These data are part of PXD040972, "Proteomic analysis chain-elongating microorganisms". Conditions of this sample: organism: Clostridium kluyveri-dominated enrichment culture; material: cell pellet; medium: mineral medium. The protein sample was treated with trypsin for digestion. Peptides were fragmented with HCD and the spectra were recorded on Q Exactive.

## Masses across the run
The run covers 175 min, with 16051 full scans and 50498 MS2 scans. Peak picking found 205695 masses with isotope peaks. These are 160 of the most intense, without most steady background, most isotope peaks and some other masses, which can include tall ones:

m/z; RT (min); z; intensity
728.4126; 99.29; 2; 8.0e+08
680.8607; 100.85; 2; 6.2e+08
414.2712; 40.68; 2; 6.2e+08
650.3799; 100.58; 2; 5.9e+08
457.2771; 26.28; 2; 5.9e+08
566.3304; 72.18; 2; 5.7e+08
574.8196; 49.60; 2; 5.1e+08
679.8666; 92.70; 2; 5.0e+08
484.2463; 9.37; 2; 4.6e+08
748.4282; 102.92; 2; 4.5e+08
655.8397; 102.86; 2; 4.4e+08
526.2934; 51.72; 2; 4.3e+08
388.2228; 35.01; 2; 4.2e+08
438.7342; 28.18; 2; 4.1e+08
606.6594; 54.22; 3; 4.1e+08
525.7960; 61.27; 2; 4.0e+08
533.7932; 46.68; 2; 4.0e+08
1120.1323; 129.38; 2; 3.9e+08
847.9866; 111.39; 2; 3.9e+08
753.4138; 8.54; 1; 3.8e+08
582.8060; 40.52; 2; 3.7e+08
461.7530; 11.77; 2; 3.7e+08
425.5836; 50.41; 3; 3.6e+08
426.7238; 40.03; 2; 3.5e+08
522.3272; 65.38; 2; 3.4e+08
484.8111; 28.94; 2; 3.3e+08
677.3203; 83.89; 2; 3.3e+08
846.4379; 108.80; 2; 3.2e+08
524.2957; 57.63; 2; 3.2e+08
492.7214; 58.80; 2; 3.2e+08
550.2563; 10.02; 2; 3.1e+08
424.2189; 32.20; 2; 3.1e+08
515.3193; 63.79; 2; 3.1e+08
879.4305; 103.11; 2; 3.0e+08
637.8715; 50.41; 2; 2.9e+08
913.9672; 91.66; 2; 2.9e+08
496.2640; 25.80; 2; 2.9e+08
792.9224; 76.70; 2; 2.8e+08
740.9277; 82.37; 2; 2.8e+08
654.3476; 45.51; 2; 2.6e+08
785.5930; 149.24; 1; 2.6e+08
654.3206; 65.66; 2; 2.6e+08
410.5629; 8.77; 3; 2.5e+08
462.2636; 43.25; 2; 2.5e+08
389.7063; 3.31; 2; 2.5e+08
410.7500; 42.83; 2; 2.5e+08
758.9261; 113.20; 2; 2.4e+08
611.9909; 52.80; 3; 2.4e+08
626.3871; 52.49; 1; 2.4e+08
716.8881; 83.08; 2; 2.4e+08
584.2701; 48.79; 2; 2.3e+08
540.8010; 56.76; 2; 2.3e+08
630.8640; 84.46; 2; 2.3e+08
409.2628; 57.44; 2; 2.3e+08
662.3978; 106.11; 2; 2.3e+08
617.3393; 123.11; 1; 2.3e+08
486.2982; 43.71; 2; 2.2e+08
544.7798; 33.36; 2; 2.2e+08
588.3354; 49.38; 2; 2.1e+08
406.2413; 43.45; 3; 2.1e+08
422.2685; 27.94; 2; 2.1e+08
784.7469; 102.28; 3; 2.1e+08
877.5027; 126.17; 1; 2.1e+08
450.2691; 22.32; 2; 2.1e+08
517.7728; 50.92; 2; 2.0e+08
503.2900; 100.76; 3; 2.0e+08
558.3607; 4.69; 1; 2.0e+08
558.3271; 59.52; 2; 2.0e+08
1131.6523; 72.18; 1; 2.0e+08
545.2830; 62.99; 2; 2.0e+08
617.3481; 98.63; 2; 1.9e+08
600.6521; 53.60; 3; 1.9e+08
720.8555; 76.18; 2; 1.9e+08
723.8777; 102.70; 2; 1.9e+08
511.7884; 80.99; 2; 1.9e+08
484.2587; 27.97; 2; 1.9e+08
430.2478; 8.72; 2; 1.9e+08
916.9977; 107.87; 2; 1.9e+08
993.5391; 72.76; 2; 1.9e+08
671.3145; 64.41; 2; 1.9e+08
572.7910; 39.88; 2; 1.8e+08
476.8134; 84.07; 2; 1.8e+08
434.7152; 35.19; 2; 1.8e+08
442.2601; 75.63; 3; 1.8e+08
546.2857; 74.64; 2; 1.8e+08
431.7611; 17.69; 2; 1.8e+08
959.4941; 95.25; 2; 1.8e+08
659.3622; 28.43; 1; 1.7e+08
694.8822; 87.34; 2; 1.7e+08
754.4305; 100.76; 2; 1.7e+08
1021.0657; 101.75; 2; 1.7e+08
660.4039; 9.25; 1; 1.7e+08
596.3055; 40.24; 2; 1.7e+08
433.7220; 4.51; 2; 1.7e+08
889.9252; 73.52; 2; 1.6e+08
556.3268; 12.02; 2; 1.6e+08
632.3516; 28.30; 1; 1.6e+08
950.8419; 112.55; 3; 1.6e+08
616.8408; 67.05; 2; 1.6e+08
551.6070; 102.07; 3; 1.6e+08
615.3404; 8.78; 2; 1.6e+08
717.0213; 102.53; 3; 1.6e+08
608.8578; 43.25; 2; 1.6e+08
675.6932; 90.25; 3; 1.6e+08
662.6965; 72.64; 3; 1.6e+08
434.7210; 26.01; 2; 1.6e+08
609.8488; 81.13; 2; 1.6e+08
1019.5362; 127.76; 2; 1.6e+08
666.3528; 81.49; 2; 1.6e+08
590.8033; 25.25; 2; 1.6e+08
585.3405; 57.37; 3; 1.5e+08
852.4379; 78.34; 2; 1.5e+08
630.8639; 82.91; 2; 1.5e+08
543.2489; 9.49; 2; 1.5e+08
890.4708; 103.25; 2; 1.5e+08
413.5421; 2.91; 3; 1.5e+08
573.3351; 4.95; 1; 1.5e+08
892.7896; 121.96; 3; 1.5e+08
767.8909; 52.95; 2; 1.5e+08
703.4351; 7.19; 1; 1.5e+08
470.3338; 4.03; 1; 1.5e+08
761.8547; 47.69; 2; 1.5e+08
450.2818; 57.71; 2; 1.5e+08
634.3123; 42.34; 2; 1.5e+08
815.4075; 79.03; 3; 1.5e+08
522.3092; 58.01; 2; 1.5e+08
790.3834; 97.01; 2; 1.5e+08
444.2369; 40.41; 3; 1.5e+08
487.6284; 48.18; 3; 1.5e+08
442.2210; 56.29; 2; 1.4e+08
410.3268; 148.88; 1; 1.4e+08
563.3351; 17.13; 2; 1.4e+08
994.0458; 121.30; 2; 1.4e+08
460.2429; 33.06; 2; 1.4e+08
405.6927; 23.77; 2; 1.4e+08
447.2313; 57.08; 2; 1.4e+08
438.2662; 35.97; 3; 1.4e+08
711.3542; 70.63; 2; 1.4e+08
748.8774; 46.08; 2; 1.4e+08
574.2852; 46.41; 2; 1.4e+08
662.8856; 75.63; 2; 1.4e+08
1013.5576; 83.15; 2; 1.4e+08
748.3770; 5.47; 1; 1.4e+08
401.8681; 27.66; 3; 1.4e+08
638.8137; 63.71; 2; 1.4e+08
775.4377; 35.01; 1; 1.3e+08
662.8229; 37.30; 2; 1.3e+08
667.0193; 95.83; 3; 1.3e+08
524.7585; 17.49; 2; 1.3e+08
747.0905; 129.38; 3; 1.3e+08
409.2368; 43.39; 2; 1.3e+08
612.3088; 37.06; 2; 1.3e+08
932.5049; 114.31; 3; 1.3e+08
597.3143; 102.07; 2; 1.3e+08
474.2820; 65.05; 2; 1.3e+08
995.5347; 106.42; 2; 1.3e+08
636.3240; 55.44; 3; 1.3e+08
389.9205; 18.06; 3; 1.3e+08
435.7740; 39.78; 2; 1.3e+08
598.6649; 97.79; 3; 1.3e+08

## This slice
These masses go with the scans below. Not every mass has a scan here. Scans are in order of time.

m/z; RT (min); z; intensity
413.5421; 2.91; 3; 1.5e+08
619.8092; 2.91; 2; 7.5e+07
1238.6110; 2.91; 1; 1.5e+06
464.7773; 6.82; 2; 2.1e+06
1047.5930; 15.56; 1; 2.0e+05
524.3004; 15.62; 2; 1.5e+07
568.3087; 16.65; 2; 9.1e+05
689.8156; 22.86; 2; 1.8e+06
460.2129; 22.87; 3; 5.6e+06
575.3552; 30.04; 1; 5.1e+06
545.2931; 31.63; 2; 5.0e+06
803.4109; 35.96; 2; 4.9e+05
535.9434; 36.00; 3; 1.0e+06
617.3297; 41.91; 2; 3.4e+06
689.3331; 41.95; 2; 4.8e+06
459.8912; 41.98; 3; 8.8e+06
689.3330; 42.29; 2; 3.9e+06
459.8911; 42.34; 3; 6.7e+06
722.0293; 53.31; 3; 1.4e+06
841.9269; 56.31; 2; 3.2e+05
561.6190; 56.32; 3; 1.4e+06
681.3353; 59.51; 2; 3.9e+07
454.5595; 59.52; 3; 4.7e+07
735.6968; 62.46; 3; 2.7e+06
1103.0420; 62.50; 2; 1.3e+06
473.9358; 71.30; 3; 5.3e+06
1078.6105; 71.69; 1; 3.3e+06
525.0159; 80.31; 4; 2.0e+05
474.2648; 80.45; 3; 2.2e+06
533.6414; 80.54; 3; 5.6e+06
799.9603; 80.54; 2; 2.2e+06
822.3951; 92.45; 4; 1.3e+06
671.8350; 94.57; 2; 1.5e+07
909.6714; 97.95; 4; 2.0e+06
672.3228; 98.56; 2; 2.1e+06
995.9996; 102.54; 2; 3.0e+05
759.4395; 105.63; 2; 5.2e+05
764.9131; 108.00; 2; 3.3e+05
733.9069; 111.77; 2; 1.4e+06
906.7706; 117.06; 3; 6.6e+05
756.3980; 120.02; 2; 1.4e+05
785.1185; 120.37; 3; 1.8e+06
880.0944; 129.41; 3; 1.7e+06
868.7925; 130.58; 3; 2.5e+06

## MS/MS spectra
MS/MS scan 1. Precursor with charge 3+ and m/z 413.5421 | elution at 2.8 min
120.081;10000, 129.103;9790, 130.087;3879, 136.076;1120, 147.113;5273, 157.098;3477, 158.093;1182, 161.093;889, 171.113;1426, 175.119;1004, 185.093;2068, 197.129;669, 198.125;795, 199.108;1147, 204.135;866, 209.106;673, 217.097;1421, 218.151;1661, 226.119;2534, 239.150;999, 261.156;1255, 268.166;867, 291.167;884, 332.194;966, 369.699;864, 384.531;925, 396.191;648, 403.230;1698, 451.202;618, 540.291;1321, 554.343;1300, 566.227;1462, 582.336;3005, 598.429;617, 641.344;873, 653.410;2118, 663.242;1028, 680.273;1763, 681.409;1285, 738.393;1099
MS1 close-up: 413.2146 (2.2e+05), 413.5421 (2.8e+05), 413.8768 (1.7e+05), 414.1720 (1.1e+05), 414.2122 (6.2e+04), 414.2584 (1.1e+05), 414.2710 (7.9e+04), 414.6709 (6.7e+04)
Interpretation: SPQTSPTHAANK
Match confidence: 0.99
Lower-ranked matches: none
Annotated peaks: 129.103 = y1-H2O | 147.113 = y1 | 130.087 = y1-NH3 | 157.098 = a2 | 185.093 = b2 | 403.230 = y4 | 540.291 = y5 | 261.156 = y2 | 738.393 = y7 | 332.194 = y3 | 384.531 = y11+++ | 641.344 = y6 | 369.699 = y7++ | 396.191 = b4-H2O

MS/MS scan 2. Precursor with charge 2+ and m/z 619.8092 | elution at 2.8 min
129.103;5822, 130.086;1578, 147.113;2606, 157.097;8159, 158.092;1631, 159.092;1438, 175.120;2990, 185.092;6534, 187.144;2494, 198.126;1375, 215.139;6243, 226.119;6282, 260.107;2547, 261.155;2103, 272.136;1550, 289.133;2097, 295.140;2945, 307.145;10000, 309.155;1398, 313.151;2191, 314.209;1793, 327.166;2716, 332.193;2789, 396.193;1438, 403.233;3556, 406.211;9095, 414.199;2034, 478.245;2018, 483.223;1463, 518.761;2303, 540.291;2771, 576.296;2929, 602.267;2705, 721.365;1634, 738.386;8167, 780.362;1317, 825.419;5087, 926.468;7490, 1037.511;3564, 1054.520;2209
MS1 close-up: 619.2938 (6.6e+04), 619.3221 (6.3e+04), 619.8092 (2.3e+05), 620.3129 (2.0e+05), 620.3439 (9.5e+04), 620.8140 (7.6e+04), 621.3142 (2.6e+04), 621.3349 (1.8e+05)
The same neutral mass as scan 1, at another charge and at about the same time. Recurring here: that scan's b2, y1, y2, y3, y4, y5 and y7.
Interpretation: SPQTSPTHAANK
Match confidence: 0.99
Lower-ranked matches: none
Annotated peaks: 738.386 = y7 | 157.097 = a2 | 926.468 = y9 | 185.092 = b2 | 226.119 = int PQ | 129.103 = y1-H2O | 825.419 = y8 | 1037.511 = y10-NH3 | 403.233 = y4 | 295.140 = b3-H2O | 576.296 = y11++ | 332.193 = y3 | 540.291 = y5 | 327.166 = int PQT | 147.113 = y1 | 518.761 = y10-H2O++ | 1054.520 = y10 | 313.151 = b3 | 261.155 = y2 | 414.199 = b4 | 478.245 = int PTHAA | 721.365 = y7-NH3 | 130.086 = y1-NH3 | 483.223 = b5-H2O | 396.193 = b4-H2O | 309.155 = int PQT-H2O | 198.126 = int PQ-CO

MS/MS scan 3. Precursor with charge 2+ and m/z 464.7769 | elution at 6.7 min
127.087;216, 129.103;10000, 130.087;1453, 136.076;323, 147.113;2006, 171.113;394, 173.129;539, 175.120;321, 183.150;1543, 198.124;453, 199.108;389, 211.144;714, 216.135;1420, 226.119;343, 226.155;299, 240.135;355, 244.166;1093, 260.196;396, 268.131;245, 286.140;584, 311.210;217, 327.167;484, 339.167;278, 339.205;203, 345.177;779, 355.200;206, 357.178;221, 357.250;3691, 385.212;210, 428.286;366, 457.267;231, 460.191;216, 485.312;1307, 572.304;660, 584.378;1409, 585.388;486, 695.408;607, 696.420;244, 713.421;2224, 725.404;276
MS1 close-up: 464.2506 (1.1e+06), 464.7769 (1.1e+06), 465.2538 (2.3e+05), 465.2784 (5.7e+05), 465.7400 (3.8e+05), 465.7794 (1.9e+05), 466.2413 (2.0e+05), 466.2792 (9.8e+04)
Interpretation: SKEVGAPIK
Match confidence: 0.99
Lower-ranked matches: none
Annotated peaks: 129.103 = y1-H2O | 357.250 = y3 | 713.421 = y7 | 147.113 = y1 | 183.150 = int PI-CO | 130.087 = y1-NH3 | 216.135 = b2 | 584.378 = y6 | 485.312 = y5 | 345.177 = b3 | 211.144 = int PI | 572.304 = b6 | 695.408 = y7-H2O | 286.140 = int EVG | 327.167 = b3-H2O | 198.124 = b2-H2O | 260.196 = y2 | 199.108 = b2-NH3 | 428.286 = y4 | 226.119 = int GAP | 268.131 = int EVG-H2O | 357.178 = int EVGA | 339.205 = int GAPI

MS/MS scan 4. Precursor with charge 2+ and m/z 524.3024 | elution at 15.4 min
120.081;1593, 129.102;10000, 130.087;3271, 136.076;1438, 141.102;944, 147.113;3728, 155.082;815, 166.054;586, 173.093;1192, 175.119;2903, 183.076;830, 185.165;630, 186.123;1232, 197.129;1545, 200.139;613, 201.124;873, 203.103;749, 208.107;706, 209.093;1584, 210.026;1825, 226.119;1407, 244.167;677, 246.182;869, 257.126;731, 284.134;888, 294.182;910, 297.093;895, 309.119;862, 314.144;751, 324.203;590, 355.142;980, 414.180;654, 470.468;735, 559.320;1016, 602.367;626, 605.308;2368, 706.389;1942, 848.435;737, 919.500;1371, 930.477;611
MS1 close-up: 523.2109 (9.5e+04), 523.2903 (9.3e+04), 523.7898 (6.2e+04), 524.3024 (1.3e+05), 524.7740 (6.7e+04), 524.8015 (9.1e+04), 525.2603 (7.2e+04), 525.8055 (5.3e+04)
Interpretation: KNVFGQQVK
Match confidence: 0.99
Lower-ranked matches: none
Annotated peaks: 129.102 = y1-H2O | 147.113 = y1 | 130.087 = y1-NH3 | 706.389 = y6 | 120.081 = immonium F | 226.119 = b2-NH3 | 919.500 = y8 | 559.320 = y5 | 246.182 = y2 | 314.144 = int GQQ | 324.203 = b3-H2O

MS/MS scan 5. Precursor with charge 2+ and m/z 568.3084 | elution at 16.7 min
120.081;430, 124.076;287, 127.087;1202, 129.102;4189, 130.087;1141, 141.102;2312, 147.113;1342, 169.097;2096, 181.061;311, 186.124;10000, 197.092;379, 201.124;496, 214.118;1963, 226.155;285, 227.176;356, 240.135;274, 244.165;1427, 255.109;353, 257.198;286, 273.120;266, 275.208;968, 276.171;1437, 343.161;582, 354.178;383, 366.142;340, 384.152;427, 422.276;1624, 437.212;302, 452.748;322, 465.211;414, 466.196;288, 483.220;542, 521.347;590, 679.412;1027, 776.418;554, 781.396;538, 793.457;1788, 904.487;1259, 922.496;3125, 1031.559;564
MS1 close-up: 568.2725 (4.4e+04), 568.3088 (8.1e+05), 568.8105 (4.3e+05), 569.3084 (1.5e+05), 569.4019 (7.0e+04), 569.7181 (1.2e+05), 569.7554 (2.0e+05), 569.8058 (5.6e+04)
Interpretation: NVENGTVFKK
Match confidence: 0.99
Lower-ranked matches: none
Annotated peaks: 186.124 = a2 | 129.102 = y1-H2O | 922.496 = y8 | 214.118 = b2 | 793.457 = y7 | 422.276 = y3 | 276.171 = int FK | 147.113 = y1 | 904.487 = y8-H2O | 130.087 = y1-NH3 | 679.412 = y6 | 275.208 = y2 | 521.347 = y4 | 343.161 = b3 | 201.124 = int TV | 120.081 = immonium F | 197.092 = b2-NH3 | 255.109 = int NGT-H2O | 452.748 = y8-H2O++ | 257.198 = y2-H2O | 273.120 = int NGT

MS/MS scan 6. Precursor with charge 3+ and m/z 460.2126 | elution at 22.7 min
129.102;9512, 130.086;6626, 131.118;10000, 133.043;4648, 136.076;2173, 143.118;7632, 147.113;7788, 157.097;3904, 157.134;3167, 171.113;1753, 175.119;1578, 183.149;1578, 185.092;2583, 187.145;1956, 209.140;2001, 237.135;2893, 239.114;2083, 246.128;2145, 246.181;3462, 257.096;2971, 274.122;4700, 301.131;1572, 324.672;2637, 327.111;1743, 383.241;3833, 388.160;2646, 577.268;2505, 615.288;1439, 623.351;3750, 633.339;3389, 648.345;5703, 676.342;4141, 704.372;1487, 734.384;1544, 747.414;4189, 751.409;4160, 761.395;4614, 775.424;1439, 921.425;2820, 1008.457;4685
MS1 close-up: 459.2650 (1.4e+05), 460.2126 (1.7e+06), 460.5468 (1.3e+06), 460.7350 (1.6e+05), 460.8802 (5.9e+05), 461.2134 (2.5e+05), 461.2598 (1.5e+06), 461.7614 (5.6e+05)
Interpretation: IC[Carbamidomethyl]PSC[Carbamidomethyl]GASYHVK
Match confidence: 0.99
Lower-ranked matches: none
Annotated peaks: 129.102 = y1-H2O | 147.113 = y1 | 130.086 = y1-NH3 | 274.122 = b2 | 1008.457 = y9 | 133.043 = immonium C(cam) | 761.395 = y7 | 383.241 = y3 | 246.181 = y2 | 633.339 = y5 | 921.425 = y8 | 388.160 = int SYH | 136.076 = immonium Y | 246.128 = a2 | 704.372 = y6

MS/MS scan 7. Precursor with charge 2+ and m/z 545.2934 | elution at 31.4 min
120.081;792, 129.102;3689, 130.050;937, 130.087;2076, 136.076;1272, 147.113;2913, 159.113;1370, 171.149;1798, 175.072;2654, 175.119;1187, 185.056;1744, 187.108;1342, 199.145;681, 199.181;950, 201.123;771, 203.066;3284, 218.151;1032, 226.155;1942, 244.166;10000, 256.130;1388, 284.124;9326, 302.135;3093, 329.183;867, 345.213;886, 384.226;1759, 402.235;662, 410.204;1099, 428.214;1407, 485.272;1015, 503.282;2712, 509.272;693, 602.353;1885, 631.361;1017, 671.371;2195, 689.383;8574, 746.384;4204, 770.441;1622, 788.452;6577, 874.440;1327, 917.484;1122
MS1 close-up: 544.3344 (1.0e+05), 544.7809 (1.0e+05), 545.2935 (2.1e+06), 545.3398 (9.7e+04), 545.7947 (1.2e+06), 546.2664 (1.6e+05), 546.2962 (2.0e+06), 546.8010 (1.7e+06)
Interpretation: DSVVSVTGTPK
Match confidence: 0.99
Lower-ranked matches: none
Annotated peaks: 244.166 = y2 | 284.124 = b3-H2O | 689.383 = y7 | 788.452 = y8 | 129.102 = y1-H2O | 203.066 = b2 | 302.135 = b3 | 147.113 = y1 | 503.282 = y5 | 175.072 = a2 | 671.371 = y7-H2O | 130.087 = y1-NH3 | 226.155 = y2-H2O | 602.353 = y6 | 171.149 = int VV-CO | 384.226 = y4-H2O | 185.056 = b2-H2O | 770.441 = y8-H2O | 256.130 = int GTP | 159.113 = int SV-CO | 187.108 = int SV | 485.272 = y5-H2O | 345.213 = y3 | 201.123 = int VT | 199.145 = int VV | 402.235 = y4

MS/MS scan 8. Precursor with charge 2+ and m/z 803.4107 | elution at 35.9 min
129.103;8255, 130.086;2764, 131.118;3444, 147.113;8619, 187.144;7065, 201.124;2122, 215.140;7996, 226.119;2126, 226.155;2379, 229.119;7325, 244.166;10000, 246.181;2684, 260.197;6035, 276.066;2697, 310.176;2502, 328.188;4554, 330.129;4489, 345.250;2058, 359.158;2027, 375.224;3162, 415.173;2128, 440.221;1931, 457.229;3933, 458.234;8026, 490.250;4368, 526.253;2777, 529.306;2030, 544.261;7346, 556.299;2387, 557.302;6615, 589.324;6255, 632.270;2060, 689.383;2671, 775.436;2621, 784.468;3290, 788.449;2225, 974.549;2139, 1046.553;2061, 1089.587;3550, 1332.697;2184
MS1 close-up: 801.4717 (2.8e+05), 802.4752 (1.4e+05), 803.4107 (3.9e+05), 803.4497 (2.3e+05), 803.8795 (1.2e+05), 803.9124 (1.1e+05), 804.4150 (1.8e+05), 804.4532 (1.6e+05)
Against scan 7, the neutral mass is about 516.23 Da heavier. Recurring here: scan 7's y1, y2, y7 and y8.
Interpretation: IC[Carbamidomethyl]DKDSVVSVTGTPK
Match confidence: 0.99
Lower-ranked matches: none
Annotated peaks: 244.166 = y2 | 147.113 = y1 | 129.103 = y1-H2O | 328.188 = y3-NH3 | 1089.587 = y11 | 130.086 = y1-NH3 | 689.383 = y7 | 226.155 = y2-H2O | 788.449 = y8 | 1332.697 = y13 | 974.549 = y10 | 632.270 = b5 | 359.158 = int DKD

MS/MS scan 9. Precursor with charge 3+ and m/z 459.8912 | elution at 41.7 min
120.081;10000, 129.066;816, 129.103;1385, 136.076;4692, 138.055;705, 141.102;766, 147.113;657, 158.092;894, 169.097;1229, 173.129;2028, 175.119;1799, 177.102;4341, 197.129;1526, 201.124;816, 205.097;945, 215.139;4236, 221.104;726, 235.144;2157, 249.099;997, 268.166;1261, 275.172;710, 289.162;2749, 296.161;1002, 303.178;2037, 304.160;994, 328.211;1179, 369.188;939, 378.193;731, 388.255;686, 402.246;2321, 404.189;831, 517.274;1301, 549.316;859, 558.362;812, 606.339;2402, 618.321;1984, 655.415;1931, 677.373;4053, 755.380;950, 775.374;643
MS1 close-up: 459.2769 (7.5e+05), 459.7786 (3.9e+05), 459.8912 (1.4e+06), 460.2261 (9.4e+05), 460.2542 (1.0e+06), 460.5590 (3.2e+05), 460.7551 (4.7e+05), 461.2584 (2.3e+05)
Interpretation: GFTVAM[Oxidation]HTLDGGR
Match confidence: 0.99
Lower-ranked matches: none
Annotated peaks: 120.081 = immonium F | 177.102 = a2 | 289.162 = y3 | 618.321 = y6 | 175.119 = y1 | 517.274 = y5 | 755.380 = y7 | 205.097 = b2 | 369.188 = y7-H2O++ | 158.092 = y1-NH3 | 404.189 = y4 | 378.193 = y7++

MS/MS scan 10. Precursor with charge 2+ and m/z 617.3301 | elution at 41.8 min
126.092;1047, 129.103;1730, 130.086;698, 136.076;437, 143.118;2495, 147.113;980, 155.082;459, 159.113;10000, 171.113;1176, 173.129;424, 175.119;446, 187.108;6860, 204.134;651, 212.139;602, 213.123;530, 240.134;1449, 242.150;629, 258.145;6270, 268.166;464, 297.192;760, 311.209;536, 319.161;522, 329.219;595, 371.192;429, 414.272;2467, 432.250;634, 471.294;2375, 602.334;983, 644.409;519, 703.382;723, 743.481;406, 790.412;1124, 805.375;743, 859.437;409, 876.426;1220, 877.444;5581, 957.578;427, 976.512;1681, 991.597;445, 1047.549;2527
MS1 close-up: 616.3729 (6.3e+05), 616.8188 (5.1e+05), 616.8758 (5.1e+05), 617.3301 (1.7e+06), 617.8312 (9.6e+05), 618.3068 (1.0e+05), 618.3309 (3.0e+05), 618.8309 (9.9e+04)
Interpretation: SVAVSSTMGPGIK
Match confidence: 0.99
Lower-ranked matches: none
Annotated peaks: 159.113 = a2 | 187.108 = b2 | 258.145 = b3 | 877.444 = y9 | 1047.549 = y11 | 143.118 = int VA-CO | 414.272 = y4 | 471.294 = y5 | 129.103 = y1-H2O | 976.512 = y10 | 240.134 = b3-H2O | 171.113 = int VA | 790.412 = y8 | 602.334 = y6 | 147.113 = y1 | 703.382 = y7 | 130.086 = y1-NH3 | 268.166 = int PGI | 155.082 = int GP | 859.437 = y9-H2O

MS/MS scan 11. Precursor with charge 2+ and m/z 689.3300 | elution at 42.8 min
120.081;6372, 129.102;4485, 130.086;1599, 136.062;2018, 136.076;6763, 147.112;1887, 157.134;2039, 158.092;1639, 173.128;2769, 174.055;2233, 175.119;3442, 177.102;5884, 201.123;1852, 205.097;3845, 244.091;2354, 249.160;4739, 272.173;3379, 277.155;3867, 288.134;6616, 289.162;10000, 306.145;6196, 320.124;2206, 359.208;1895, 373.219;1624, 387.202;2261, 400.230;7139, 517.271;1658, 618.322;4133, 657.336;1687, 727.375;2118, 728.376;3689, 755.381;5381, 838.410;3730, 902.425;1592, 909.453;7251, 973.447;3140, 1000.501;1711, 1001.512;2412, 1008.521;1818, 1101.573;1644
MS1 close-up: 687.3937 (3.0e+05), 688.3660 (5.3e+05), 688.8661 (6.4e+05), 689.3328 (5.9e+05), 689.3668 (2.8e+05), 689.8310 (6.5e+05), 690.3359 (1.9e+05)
The same neutral mass as scan 9, at another charge. Shared peaks include scan 9's b2, y1, y3, y5, y6 and y7.
Interpretation: GFTVAM[Oxidation]HTLDGGR
Match confidence: 0.99
Lower-ranked matches: none
Annotated peaks: 289.162 = y3 | 909.453 = y9-CH4SO | 288.134 = b3-H2O | 120.081 = immonium F | 306.145 = b3 | 177.102 = a2 | 755.381 = y7 | 618.322 = y6 | 205.097 = b2 | 175.119 = y1 | 973.447 = y9 | 173.128 = int TV-CO | 387.202 = b4-H2O | 201.123 = int TV | 1008.521 = y10-CH4SO | 657.336 = parent-CH4SO++ | 517.271 = y5 | 158.092 = y1-NH3 | 902.425 = y8

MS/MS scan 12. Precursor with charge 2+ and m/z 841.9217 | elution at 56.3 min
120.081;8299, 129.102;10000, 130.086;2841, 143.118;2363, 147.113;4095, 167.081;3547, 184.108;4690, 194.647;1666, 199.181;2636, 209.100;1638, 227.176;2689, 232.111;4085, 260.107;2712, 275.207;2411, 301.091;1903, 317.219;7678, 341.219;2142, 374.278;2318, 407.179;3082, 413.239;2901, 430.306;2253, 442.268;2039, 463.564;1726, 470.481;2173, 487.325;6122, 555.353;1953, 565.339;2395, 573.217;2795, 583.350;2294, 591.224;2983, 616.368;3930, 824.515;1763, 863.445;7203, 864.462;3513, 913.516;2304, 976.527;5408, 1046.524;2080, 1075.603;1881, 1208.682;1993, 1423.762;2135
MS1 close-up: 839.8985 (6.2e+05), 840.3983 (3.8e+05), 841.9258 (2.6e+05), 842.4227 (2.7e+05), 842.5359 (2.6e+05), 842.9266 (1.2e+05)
Interpretation: QMFNSVISSGEDIKK
Match confidence: 0.99
Lower-ranked matches: none
Annotated peaks: 129.102 = y1-H2O | 120.081 = immonium F | 863.445 = y8 | 976.527 = y9 | 147.113 = y1 | 232.111 = a2 | 407.179 = b3 | 591.224 = b5-NH3 | 130.086 = y1-NH3 | 260.107 = b2 | 275.207 = y2 | 1423.762 = y13 | 1075.603 = y10

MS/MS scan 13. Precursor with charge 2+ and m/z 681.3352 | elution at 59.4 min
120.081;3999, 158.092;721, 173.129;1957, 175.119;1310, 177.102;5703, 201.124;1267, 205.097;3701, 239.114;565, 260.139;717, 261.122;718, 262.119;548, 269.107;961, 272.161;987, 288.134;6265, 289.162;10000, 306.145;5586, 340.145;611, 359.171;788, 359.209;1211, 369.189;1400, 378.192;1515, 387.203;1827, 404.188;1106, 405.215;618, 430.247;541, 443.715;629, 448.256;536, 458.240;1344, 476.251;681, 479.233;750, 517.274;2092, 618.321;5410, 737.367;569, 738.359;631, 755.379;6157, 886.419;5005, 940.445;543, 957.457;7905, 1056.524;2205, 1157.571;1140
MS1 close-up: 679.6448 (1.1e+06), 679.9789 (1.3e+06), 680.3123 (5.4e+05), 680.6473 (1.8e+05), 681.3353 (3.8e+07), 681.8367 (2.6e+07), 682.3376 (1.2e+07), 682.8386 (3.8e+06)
Relative to scan 11, the neutral mass is about 15.99 Da lighter. Shared peaks include that scan's b2, b3, y1, y3, y5, y6 and y7. Moved by the same mass: that scan's y8 to 886.419, y9 to 957.457.
Interpretation: GFTVAMHTLDGGR
Match confidence: 0.99
Lower-ranked matches: none
Annotated peaks: 289.162 = y3 | 957.457 = y9 | 288.134 = b3-H2O | 755.379 = y7 | 177.102 = a2 | 306.145 = b3 | 618.321 = y6 | 886.419 = y8 | 120.081 = immonium F | 205.097 = b2 | 1056.524 = y10 | 517.274 = y5 | 173.129 = int TV-CO | 387.203 = b4-H2O | 378.192 = y7++ | 369.189 = y7-H2O++ | 458.240 = b5-H2O | 175.119 = y1 | 201.124 = int TV | 1157.571 = y11 | 404.188 = y4 | 272.161 = int TVA | 269.107 = int MH | 479.233 = y9++ | 158.092 = y1-NH3 | 476.251 = b5 | 738.359 = y7-NH3 | 443.715 = y8++ | 405.215 = b4 | 340.145 = int AMH | 737.367 = y7-H2O | 239.114 = int HT | 448.256 = a5

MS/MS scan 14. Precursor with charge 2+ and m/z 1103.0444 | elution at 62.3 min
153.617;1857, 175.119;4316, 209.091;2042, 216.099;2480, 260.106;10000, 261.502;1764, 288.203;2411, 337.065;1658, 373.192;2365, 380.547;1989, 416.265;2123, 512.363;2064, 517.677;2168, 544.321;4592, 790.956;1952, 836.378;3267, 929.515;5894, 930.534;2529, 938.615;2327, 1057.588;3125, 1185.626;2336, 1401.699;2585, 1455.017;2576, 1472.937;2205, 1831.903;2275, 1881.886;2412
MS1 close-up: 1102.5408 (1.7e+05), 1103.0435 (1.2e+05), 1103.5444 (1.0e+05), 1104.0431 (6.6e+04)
Interpretation: MQINTNTSEQQGTNIQQLR isolated at M+1
Match confidence: 0.98
Lower-ranked matches: none
Annotated peaks: 260.106 = b2 | 929.515 = y8 | 544.321 = y4 | 175.119 = y1 | 1057.588 = y9 | 1401.699 = y12 | 216.099 = int NT | 288.203 = y2 | 373.192 = b3 | 1185.626 = y10 | 1831.903 = y16 | 416.265 = y3

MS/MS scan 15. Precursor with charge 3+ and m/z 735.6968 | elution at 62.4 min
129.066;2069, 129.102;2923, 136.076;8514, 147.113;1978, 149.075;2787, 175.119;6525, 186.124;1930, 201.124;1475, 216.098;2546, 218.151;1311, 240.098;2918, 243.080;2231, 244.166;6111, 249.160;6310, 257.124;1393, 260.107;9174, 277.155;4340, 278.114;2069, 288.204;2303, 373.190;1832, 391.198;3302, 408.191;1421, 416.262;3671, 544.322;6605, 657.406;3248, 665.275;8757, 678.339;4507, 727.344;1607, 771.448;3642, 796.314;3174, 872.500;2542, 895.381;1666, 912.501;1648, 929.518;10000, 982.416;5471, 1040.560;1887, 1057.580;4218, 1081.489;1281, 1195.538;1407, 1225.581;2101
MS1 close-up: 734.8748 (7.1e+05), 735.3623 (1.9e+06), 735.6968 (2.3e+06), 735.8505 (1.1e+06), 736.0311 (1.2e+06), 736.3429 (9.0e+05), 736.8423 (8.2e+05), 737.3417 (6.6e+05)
Interpretation: MQINTNTSEQQGTNIQQLR isolated at M+1
Match confidence: 0.98
Lower-ranked matches: none
Annotated peaks: 929.518 = y8 | 260.107 = b2 | 544.322 = y4 | 175.119 = y1 | 1057.580 = y9 | 416.262 = y3 | 771.448 = y6 | 657.406 = y5 | 216.098 = int NT | 872.500 = y7 | 288.204 = y2 | 243.080 = b2-NH3 | 1040.560 = y9-NH3 | 373.190 = b3 | 257.124 = int QQ

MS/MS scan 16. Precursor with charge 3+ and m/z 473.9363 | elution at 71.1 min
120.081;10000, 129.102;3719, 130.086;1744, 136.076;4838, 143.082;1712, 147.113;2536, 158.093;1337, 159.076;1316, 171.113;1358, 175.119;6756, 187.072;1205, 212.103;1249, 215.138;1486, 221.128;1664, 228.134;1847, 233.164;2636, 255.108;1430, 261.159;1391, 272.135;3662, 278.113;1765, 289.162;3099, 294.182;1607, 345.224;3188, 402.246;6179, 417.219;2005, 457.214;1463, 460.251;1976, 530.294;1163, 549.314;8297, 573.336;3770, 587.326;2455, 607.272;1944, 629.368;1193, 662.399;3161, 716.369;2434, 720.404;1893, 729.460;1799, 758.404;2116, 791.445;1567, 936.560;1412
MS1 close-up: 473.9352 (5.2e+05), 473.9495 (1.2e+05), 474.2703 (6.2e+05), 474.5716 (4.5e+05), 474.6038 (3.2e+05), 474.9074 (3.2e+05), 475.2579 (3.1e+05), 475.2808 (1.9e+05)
Interpretation: KLNSSVELFLNR
Match confidence: 0.99
Lower-ranked matches: none
Annotated peaks: 120.081 = immonium F | 549.314 = y4 | 175.119 = y1 | 402.246 = y3 | 272.135 = y2-NH3 | 662.399 = y5 | 289.162 = y2 | 233.164 = int LF-CO | 758.404 = b7 | 228.134 = int LN | 791.445 = y6 | 261.159 = int LF | 158.093 = y1-NH3 | 530.294 = b5

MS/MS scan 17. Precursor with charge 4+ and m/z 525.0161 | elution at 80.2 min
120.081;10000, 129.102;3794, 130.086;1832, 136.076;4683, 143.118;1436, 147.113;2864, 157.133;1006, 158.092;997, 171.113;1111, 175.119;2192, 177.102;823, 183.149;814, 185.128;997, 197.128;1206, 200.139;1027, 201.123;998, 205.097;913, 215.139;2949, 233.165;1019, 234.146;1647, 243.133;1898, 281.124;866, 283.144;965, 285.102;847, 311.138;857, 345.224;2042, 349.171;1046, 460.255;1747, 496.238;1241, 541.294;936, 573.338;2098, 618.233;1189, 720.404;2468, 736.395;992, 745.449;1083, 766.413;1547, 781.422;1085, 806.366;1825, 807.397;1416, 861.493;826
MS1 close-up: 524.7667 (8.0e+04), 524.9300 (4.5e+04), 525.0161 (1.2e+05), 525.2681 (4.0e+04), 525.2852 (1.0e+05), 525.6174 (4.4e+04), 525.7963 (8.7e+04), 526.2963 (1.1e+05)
Interpretation: M[Oxidation]HFGELGNLGYLRPNYAK isolated at M+1
Match confidence: 0.90
Lower-ranked matches: none
Annotated peaks: 120.081 = immonium F | 136.076 = immonium Y | 129.102 = y1-H2O | 147.113 = y1 | 130.086 = y1-NH3 | 618.233 = b5 | 200.139 = y2-H2O | 201.123 = y2-NH3 | 541.294 = y9++ | 285.102 = b2 | 861.493 = y7

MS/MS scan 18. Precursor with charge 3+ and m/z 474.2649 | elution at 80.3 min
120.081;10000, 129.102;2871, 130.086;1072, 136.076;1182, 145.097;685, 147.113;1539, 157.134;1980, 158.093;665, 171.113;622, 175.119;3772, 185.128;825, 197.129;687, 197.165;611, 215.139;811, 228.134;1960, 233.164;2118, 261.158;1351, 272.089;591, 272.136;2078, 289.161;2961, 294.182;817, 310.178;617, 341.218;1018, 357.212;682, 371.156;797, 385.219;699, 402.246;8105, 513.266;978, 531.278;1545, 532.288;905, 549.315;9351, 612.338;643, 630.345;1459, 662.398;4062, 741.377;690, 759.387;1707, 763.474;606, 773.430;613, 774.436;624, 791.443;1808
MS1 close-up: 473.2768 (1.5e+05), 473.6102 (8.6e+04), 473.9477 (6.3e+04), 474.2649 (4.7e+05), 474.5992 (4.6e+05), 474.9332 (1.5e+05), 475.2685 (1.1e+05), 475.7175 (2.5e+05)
Against scan 16, the neutral mass is about 0.99 Da heavier. Recurring here: that scan's y1, y2, y3, y4, y5 and y6. Moved by the same mass: that scan's b5 to 531.278, b7 to 759.387.
Interpretation: KLN[Deamidated]SSVELFLNR
Match confidence: 0.95
Lower-ranked matches: none
Annotated peaks: 120.081 = immonium F | 549.315 = y4 | 402.246 = y3 | 662.398 = y5 | 175.119 = y1 | 289.161 = y2 | 233.164 = int LF-CO | 272.136 = y2-NH3 | 228.134 = int LN | 791.443 = y6 | 759.387 = b7 | 531.278 = b5 | 630.345 = b6 | 261.158 = int LF | 513.266 = b5-H2O | 532.288 = y4-NH3 | 385.219 = y3-NH3 | 741.377 = b7-H2O | 357.212 = b3 | 158.093 = y1-NH3 | 612.338 = b6-H2O | 773.430 = y6-H2O

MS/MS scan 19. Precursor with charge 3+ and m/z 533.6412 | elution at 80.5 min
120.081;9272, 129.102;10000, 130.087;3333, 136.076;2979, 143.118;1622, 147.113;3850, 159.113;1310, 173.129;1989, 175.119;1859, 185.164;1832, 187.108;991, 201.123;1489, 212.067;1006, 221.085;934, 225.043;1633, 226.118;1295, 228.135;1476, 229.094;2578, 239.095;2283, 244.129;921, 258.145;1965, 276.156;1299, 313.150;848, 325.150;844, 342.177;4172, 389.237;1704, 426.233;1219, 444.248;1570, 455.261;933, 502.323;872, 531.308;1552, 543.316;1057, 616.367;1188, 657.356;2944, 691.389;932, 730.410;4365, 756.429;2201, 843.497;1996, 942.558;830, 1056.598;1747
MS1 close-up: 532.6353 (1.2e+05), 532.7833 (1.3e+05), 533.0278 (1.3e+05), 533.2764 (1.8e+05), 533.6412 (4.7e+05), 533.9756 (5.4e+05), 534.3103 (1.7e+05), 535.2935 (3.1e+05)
Interpretation: VSDKINVINNLLEK
Match confidence: 0.99
Lower-ranked matches: none
Annotated peaks: 129.102 = y1-H2O | 730.410 = y6 | 342.177 = int INN | 147.113 = y1 | 130.087 = y1-NH3 | 657.356 = b6 | 756.429 = b7 | 843.497 = y7 | 258.145 = y2-H2O | 1056.598 = y9 | 389.237 = y3 | 444.248 = int SDKI | 159.113 = a2 | 276.156 = y2 | 616.367 = y5 | 543.316 = b5 | 187.108 = b2 | 455.261 = int INNL | 502.323 = y4 | 942.558 = y8

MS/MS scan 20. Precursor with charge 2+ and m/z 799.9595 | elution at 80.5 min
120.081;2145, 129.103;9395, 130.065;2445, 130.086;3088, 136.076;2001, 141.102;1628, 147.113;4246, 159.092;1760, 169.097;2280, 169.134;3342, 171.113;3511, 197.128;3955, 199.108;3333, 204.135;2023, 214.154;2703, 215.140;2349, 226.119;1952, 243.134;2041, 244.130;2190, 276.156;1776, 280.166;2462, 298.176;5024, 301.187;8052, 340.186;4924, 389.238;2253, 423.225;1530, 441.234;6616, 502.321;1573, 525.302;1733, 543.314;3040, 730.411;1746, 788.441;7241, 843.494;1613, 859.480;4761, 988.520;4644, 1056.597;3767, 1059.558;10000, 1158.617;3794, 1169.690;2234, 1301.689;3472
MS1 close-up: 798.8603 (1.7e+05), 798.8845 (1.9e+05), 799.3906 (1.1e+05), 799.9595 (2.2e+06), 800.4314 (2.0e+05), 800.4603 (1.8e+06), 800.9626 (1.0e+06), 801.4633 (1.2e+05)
Same neutral mass as scan 19, at another charge and at about the same time. Shared peaks include scan 19's b5, y1, y2, y3, y4, y6, y7 and y9.
Interpretation: VSDKINVINNLLEK
Match confidence: 0.99
Lower-ranked matches: none
Annotated peaks: 129.103 = y1-H2O | 147.113 = y1 | 1056.597 = y9 | 130.086 = y1-NH3 | 543.314 = b5 | 169.097 = b2-H2O | 389.238 = y3 | 1169.690 = y10 | 276.156 = y2 | 730.411 = y6 | 525.302 = b5-H2O | 843.494 = y7 | 502.321 = y4

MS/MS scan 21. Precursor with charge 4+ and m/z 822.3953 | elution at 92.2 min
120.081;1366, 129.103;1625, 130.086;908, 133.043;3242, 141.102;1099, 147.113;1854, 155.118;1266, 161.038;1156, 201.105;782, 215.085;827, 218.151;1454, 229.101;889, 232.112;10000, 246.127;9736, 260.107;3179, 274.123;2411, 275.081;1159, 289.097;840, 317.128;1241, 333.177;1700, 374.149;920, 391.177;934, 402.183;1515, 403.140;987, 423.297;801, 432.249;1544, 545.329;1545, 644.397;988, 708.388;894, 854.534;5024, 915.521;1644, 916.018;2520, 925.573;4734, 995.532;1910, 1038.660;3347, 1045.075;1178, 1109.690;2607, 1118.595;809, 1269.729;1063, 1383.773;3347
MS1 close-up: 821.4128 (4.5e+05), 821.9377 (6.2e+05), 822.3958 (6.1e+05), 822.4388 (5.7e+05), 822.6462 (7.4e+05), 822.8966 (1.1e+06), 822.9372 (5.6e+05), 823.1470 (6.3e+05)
Interpretation: C[Carbamidomethyl]IQC[Carbamidomethyl]NQC[Carbamidomethyl]SFVC[Carbamidomethyl]PHAAIRPVLTNAEELAK
Match confidence: 0.90
Lower-ranked matches: none
Annotated peaks: 246.127 = a2 | 133.043 = a1 | 916.018 = y17++ 13C | 274.123 = b2 | 995.532 = y18++ | 147.113 = y1 | 915.521 = y17++ | 129.103 = y1-H2O | 402.183 = b3 | 218.151 = y2 | 120.081 = immonium F | 1045.075 = y19++ | 403.140 = int QC[Carbamidomethyl]N | 130.086 = y1-NH3 | 1118.595 = y20++

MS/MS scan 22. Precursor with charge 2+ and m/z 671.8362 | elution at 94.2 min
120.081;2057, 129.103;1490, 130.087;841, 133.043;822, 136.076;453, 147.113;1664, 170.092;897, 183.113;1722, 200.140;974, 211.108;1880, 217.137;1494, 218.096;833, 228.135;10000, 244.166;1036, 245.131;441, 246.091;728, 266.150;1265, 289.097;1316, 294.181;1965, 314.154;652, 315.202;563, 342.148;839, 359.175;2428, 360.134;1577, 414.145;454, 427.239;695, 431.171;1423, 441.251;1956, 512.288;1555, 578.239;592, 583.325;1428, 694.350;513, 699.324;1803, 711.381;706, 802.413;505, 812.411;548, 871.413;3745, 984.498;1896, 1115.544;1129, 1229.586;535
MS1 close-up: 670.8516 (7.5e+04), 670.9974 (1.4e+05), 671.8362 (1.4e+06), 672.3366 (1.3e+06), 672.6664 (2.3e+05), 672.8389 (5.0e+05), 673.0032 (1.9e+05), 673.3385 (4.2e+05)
Interpretation: INMIC[Carbamidomethyl]QAAFFK
Match confidence: 0.99
Lower-ranked matches: none
Annotated peaks: 228.135 = b2 | 871.413 = y7 | 359.175 = b3 | 120.081 = immonium F | 294.181 = y2 | 441.251 = y3 | 984.498 = y8 | 211.108 = b2-NH3 | 147.113 = y1 | 360.134 = int C[Carbamidomethyl]QA | 512.288 = y4 | 217.137 = int MI-CO | 129.103 = y1-H2O | 583.325 = y5 | 431.171 = int C[Carbamidomethyl]QAA | 289.097 = int C[Carbamidomethyl]Q | 1115.544 = y9 | 200.140 = a2 | 130.087 = y1-NH3 | 342.148 = b3-NH3 | 218.096 = int NM-CO | 133.043 = immonium C(cam) | 246.091 = int NM | 711.381 = y6 | 1229.586 = y10 | 245.131 = int MI

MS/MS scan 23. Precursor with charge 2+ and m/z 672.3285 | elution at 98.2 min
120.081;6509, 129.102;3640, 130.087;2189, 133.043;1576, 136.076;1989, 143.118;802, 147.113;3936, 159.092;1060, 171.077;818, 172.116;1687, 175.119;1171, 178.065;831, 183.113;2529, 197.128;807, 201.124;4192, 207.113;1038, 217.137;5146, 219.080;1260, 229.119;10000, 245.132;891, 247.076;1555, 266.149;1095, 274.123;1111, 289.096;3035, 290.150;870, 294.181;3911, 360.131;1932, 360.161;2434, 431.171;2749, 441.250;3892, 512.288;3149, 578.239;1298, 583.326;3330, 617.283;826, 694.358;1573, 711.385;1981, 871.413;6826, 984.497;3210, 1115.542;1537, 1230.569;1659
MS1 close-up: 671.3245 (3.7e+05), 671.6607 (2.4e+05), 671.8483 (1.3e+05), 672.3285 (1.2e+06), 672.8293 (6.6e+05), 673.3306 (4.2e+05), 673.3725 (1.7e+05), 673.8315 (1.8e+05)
Compared with scan 22, this peptide measures about 0.98 Da heavier. Shared peaks include that scan's y2, y3, y4, y5, y6, y7, y8 and y9. Shifted by that mass: scan 22's b2 to 229.119, b3 to 360.161, y10 to 1230.569.
Interpretation: IN[Deamidated]MIC[Carbamidomethyl]QAAFFK
Match confidence: 0.99
Lower-ranked matches: none
Annotated peaks: 229.119 = b2 | 871.413 = y7 | 120.081 = immonium F | 217.137 = int MI-CO | 201.124 = a2 | 147.113 = y1 | 294.181 = y2 | 441.250 = y3 | 129.102 = y1-H2O | 583.326 = y5 | 984.497 = y8 | 512.288 = y4 | 289.096 = int C[Carbamidomethyl]Q | 431.171 = int C[Carbamidomethyl]QAA | 360.161 = b3 | 130.087 = y1-NH3 | 711.385 = y6 | 1230.569 = y10 | 133.043 = immonium C(cam) | 694.358 = y6-NH3 | 247.076 = int N[Deamidated]M | 1115.542 = y9 | 219.080 = int N[Deamidated]M-CO | 274.123 = int IC[Carbamidomethyl] | 245.132 = int MI | 290.150 = int AAF

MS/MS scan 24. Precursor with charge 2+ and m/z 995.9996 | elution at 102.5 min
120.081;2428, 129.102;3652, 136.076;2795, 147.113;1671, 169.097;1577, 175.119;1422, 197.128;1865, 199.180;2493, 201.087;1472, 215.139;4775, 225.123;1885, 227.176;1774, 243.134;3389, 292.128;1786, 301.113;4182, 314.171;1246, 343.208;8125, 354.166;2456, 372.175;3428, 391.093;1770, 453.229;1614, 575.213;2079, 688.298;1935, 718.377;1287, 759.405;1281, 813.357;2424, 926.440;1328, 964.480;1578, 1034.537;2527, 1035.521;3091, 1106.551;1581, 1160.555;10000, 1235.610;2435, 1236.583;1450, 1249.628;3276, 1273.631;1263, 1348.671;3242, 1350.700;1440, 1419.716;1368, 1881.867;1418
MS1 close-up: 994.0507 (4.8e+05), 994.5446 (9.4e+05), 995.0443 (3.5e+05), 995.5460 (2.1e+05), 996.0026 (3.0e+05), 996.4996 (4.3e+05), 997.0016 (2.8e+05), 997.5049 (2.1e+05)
Interpretation: unknown

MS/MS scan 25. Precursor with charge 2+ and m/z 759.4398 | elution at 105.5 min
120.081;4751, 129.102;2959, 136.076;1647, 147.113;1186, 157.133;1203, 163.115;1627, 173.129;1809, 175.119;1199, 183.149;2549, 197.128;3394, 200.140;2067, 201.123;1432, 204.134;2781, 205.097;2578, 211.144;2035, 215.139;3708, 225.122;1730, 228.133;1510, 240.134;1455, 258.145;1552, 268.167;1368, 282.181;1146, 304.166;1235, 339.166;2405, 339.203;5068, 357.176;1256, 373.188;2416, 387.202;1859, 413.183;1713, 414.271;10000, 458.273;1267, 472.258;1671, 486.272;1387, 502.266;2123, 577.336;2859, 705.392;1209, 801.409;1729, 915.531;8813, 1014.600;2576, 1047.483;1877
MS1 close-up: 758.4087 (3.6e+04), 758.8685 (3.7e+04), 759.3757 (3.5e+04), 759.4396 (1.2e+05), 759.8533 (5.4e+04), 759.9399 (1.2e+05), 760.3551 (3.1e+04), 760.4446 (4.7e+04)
Interpretation: FGLSVVPIQYPIGK
Match confidence: 0.99
Lower-ranked matches: none
Annotated peaks: 414.271 = y4 | 915.531 = y8 | 339.203 = int PIQ | 120.081 = immonium F | 197.128 = int VP | 129.102 = y1-H2O | 577.336 = y5 | 204.134 = y2 | 205.097 = b2 | 1014.600 = y9 | 183.149 = int PI-CO | 502.266 = int PIQY | 211.144 = int PI | 387.202 = b4-H2O | 173.129 = int LS-CO | 136.076 = immonium Y | 258.145 = int GLS | 240.134 = int GLS-H2O | 201.123 = int LS | 486.272 = b5-H2O | 268.167 = int PIG | 458.273 = y8++ | 705.392 = y6 | 147.113 = y1

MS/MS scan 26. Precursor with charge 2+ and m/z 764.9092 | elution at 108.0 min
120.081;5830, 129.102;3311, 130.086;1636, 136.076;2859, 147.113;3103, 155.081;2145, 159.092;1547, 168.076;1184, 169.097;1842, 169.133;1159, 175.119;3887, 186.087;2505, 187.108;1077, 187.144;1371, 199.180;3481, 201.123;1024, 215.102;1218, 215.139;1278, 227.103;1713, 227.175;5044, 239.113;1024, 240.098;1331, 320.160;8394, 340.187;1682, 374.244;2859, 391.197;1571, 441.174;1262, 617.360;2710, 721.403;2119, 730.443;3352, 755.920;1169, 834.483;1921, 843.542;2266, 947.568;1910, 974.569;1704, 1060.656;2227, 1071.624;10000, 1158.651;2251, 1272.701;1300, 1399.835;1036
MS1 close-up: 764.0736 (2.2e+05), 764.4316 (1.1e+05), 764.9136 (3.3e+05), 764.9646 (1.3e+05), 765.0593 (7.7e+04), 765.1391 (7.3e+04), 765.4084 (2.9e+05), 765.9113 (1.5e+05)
Interpretation: QGANSPMLLSLLER
Match confidence: 0.99
Lower-ranked matches: none
Annotated peaks: 1071.624 = y9 | 175.119 = y1 | 730.443 = y6 | 617.360 = y5 | 186.087 = b2 | 1158.651 = y10 | 974.569 = y8 | 240.098 = b3-NH3 | 1272.701 = y11 | 441.174 = b5-NH3 | 168.076 = b2-H2O | 239.113 = b3-H2O

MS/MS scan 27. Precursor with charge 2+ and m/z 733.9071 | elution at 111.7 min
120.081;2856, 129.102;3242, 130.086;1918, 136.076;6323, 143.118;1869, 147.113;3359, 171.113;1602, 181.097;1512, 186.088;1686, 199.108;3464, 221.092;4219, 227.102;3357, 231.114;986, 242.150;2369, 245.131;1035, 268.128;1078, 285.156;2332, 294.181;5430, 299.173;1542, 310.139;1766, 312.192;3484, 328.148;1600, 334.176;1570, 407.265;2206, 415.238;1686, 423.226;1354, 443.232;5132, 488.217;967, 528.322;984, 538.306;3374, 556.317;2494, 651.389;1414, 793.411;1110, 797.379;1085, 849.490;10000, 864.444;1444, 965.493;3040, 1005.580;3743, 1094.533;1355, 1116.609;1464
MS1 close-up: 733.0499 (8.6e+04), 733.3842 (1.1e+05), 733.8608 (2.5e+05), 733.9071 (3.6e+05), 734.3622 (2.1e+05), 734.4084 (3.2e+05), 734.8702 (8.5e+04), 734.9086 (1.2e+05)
Interpretation: YGIQGVPTLMIFK
Match confidence: 0.99
Lower-ranked matches: none
Annotated peaks: 849.490 = y7 | 136.076 = immonium Y | 294.181 = y2 | 443.232 = int PTLM | 221.092 = b2 | 1005.580 = y9 | 312.192 = int PTL | 199.108 = int PT | 538.306 = y4 | 147.113 = y1 | 129.102 = y1-H2O | 120.081 = immonium F | 556.317 = int PTLMI | 242.150 = int IQ | 285.156 = int QGV | 407.265 = y3 | 130.086 = y1-NH3 | 143.118 = int GI-CO | 186.088 = int QG | 171.113 = int GI | 334.176 = b3 | 299.173 = int GIQ | 181.097 = int PT-H2O | 1116.609 = y10-NH3 | 651.389 = y5 | 245.131 = int LM

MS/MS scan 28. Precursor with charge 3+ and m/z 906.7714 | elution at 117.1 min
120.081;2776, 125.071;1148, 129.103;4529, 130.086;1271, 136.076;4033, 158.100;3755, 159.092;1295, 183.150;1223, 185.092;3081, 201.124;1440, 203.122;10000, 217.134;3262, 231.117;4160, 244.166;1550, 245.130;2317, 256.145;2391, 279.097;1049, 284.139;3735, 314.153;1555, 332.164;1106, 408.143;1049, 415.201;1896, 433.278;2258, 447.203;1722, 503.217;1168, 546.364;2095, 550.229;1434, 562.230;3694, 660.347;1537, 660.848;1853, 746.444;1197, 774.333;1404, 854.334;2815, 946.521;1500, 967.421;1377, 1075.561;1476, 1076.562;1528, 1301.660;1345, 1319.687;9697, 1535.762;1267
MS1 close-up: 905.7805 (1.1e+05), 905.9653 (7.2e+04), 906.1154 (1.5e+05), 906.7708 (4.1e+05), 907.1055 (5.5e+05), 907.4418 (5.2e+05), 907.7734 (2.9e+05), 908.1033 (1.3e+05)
Interpretation: MVTTPWYDYEIPFEEAAEIGTKK
Match confidence: 0.90
Lower-ranked matches: none
Annotated peaks: 203.122 = a2 | 1319.687 = y12 | 129.103 = y1-H2O | 231.117 = b2 | 136.076 = immonium Y | 284.139 = int PW | 562.230 = int PWYD | 217.134 = int PF-CO | 854.334 = int PWYDYE | 120.081 = immonium F | 256.145 = int PW-CO | 245.130 = int PF | 433.278 = y4 | 546.364 = y5 | 415.201 = b4-H2O | 660.848 = y12++ 13C | 447.203 = int PWY | 314.153 = b3-H2O | 660.347 = y12++ | 1076.562 = y10 13C | 946.521 = y9 | 1075.561 = y10 | 201.124 = int VT | 159.092 = immonium W | 130.086 = y1-NH3 | 746.444 = y7 | 503.217 = int PFEE | 332.164 = b3 | 279.097 = int YD | 408.143 = int DYE

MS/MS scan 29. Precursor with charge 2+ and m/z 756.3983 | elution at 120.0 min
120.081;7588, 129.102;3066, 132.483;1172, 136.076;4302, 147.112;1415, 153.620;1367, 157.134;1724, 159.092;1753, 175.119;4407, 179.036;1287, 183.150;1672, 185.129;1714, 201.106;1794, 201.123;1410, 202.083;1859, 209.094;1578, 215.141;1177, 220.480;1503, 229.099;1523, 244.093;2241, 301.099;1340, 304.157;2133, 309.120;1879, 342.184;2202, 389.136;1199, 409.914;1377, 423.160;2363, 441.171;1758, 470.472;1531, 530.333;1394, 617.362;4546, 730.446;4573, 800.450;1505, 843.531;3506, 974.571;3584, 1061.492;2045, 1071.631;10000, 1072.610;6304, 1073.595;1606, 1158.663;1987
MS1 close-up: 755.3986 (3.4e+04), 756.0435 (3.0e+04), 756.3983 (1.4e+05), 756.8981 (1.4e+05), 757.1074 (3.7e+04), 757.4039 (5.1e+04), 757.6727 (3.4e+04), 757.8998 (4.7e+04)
Compared with scan 26, the neutral mass is about 17.02 Da lighter. Recurring here: scan 26's y1, y5, y6, y8, y9 and y10.
Interpretation: [Gln->pyro-Glu]-QGANSPMLLSLLER
Match confidence: 0.99
Lower-ranked matches: none
Annotated peaks: 1071.631 = y9 | 730.446 = y6 | 617.362 = y5 | 175.119 = y1 | 974.571 = y8 | 843.531 = y7 | 423.160 = b5-H2O | 342.184 = int PML | 304.157 = y2 | 1158.663 = y10 | 441.171 = b5 | 530.333 = y4

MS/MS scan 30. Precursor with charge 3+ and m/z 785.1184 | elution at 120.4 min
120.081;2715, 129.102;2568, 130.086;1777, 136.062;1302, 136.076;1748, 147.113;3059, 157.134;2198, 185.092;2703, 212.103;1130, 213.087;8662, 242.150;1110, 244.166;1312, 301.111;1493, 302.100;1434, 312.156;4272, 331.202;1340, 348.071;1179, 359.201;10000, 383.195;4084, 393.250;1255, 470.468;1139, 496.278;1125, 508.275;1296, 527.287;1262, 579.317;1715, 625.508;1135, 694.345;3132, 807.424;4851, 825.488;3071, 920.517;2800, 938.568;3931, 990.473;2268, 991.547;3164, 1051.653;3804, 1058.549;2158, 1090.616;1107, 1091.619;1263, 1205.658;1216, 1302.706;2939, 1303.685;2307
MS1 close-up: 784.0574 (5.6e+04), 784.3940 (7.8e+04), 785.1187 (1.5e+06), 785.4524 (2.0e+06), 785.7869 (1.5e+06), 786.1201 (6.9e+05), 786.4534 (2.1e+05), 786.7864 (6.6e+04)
Interpretation: KVALIDQGLIPDVAILDADFVK
Match confidence: 0.99
Lower-ranked matches: none
Annotated peaks: 213.087 = int PD | 807.424 = y7 | 312.156 = int PDV | 383.195 = int PDVA | 938.568 = b9 | 1051.653 = b10 | 991.547 = y9 | 694.345 = y6 | 825.488 = b8 | 147.113 = y1 | 1302.706 = y12 | 920.517 = y8 | 120.081 = immonium F | 185.092 = int PD-CO | 129.102 = y1-H2O | 130.086 = y1-NH3 | 579.317 = y5 | 302.100 = int DAD | 508.275 = y4 | 1091.619 = y10 13C | 393.250 = y3 | 1205.658 = y11 | 496.278 = y9++ | 1090.616 = y10

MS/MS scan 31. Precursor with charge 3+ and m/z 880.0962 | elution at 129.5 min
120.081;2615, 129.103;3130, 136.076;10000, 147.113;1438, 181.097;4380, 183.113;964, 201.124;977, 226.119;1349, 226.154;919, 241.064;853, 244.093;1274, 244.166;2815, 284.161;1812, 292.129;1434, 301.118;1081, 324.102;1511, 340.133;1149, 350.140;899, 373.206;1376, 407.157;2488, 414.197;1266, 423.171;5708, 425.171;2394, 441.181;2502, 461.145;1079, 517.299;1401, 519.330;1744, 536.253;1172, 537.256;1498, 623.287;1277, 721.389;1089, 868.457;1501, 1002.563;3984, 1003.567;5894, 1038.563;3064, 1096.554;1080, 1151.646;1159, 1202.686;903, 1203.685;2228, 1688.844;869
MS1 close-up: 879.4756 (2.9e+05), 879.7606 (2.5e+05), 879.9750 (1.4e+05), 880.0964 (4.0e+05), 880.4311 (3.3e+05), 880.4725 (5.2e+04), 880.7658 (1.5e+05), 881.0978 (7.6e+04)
Interpretation: YC[Carbamidomethyl]DGQILVYQDMLGLFSDFKPK isolated at M+1
Match confidence: 0.90
Lower-ranked matches: none
Annotated peaks: 136.076 = immonium Y | 129.103 = y1-H2O | 1038.563 = y9 | 244.166 = y2 | 120.081 = immonium F | 407.157 = int YQD | 519.330 = y4 | 324.102 = b2 | 868.457 = y7 | 147.113 = y1 | 414.197 = int DGQI | 1151.646 = y10 | 721.389 = y6 | 461.145 = int C[Carbamidomethyl]DGQ | 226.154 = y2-H2O | 1688.844 = y14

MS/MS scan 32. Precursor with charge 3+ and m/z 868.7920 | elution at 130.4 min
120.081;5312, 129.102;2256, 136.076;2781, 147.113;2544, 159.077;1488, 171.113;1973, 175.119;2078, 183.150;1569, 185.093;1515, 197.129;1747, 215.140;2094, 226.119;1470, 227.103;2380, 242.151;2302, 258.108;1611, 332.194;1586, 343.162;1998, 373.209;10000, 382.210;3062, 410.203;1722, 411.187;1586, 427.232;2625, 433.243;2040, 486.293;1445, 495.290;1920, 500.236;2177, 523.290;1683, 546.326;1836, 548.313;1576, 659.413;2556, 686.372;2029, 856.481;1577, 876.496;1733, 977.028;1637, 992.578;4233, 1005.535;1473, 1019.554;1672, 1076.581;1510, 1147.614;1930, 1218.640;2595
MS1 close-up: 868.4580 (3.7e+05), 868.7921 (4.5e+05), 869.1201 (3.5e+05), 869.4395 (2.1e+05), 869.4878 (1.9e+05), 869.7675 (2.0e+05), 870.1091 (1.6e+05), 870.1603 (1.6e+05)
Interpretation: SALQNAASVAATFLTTEAAVVDIPDK isolated at M+1
Match confidence: 0.40
Lower-ranked matches: none
Annotated peaks: 120.081 = immonium F | 382.210 = b4-H2O | 147.113 = y1 | 129.102 = y1-H2O | 686.372 = y6 | 856.481 = y8 | 159.077 = b2

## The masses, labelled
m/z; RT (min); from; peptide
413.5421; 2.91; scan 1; SPQTSPTHAANK
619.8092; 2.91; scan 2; SPQTSPTHAANK
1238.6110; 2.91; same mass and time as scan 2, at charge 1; SPQTSPTHAANK
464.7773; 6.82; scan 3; SKEVGAPIK
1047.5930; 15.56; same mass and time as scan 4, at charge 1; KNVFGQQVK
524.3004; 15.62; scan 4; KNVFGQQVK
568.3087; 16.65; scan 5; NVENGTVFKK
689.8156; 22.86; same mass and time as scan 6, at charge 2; IC[Carbamidomethyl]PSC[Carbamidomethyl]GASYHVK
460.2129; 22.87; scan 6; IC[Carbamidomethyl]PSC[Carbamidomethyl]GASYHVK
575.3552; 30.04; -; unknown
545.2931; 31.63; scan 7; DSVVSVTGTPK
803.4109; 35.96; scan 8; IC[Carbamidomethyl]DKDSVVSVTGTPK
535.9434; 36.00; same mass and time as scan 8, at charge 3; IC[Carbamidomethyl]DKDSVVSVTGTPK
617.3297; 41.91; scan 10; SVAVSSTMGPGIK
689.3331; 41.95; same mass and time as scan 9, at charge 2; GFTVAM[Oxidation]HTLDGGR
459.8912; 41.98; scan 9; GFTVAM[Oxidation]HTLDGGR
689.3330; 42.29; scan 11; GFTVAM[Oxidation]HTLDGGR
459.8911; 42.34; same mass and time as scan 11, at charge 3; GFTVAM[Oxidation]HTLDGGR
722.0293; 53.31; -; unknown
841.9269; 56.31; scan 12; QMFNSVISSGEDIKK
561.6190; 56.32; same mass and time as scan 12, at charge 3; QMFNSVISSGEDIKK
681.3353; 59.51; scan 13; GFTVAMHTLDGGR
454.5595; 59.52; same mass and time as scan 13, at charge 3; GFTVAMHTLDGGR
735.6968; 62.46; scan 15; MQINTNTSEQQGTNIQQLR isolated at M+1
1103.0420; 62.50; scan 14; MQINTNTSEQQGTNIQQLR isolated at M+1
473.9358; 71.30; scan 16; KLNSSVELFLNR
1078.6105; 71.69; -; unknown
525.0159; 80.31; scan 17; M[Oxidation]HFGELGNLGYLRPNYAK isolated at M+1
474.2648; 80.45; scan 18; KLN[Deamidated]SSVELFLNR
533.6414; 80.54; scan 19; VSDKINVINNLLEK
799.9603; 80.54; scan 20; VSDKINVINNLLEK
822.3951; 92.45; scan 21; C[Carbamidomethyl]IQC[Carbamidomethyl]NQC[Carbamidomethyl]SFVC[Carbamidomethyl]PHAAIRPVLTNAEELAK
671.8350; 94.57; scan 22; INMIC[Carbamidomethyl]QAAFFK
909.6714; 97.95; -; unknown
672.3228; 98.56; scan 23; IN[Deamidated]MIC[Carbamidomethyl]QAAFFK
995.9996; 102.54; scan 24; unknown
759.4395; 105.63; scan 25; FGLSVVPIQYPIGK
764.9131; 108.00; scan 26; QGANSPMLLSLLER
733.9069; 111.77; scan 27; YGIQGVPTLMIFK
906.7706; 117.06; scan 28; MVTTPWYDYEIPFEEAAEIGTKK
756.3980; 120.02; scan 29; [Gln->pyro-Glu]-QGANSPMLLSLLER
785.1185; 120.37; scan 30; KVALIDQGLIPDVAILDADFVK
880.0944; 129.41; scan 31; YC[Carbamidomethyl]DGQILVYQDMLGLFSDFKPK isolated at M+1
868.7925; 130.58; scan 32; SALQNAASVAATFLTTEAAVVDIPDK isolated at M+1 (only a guess)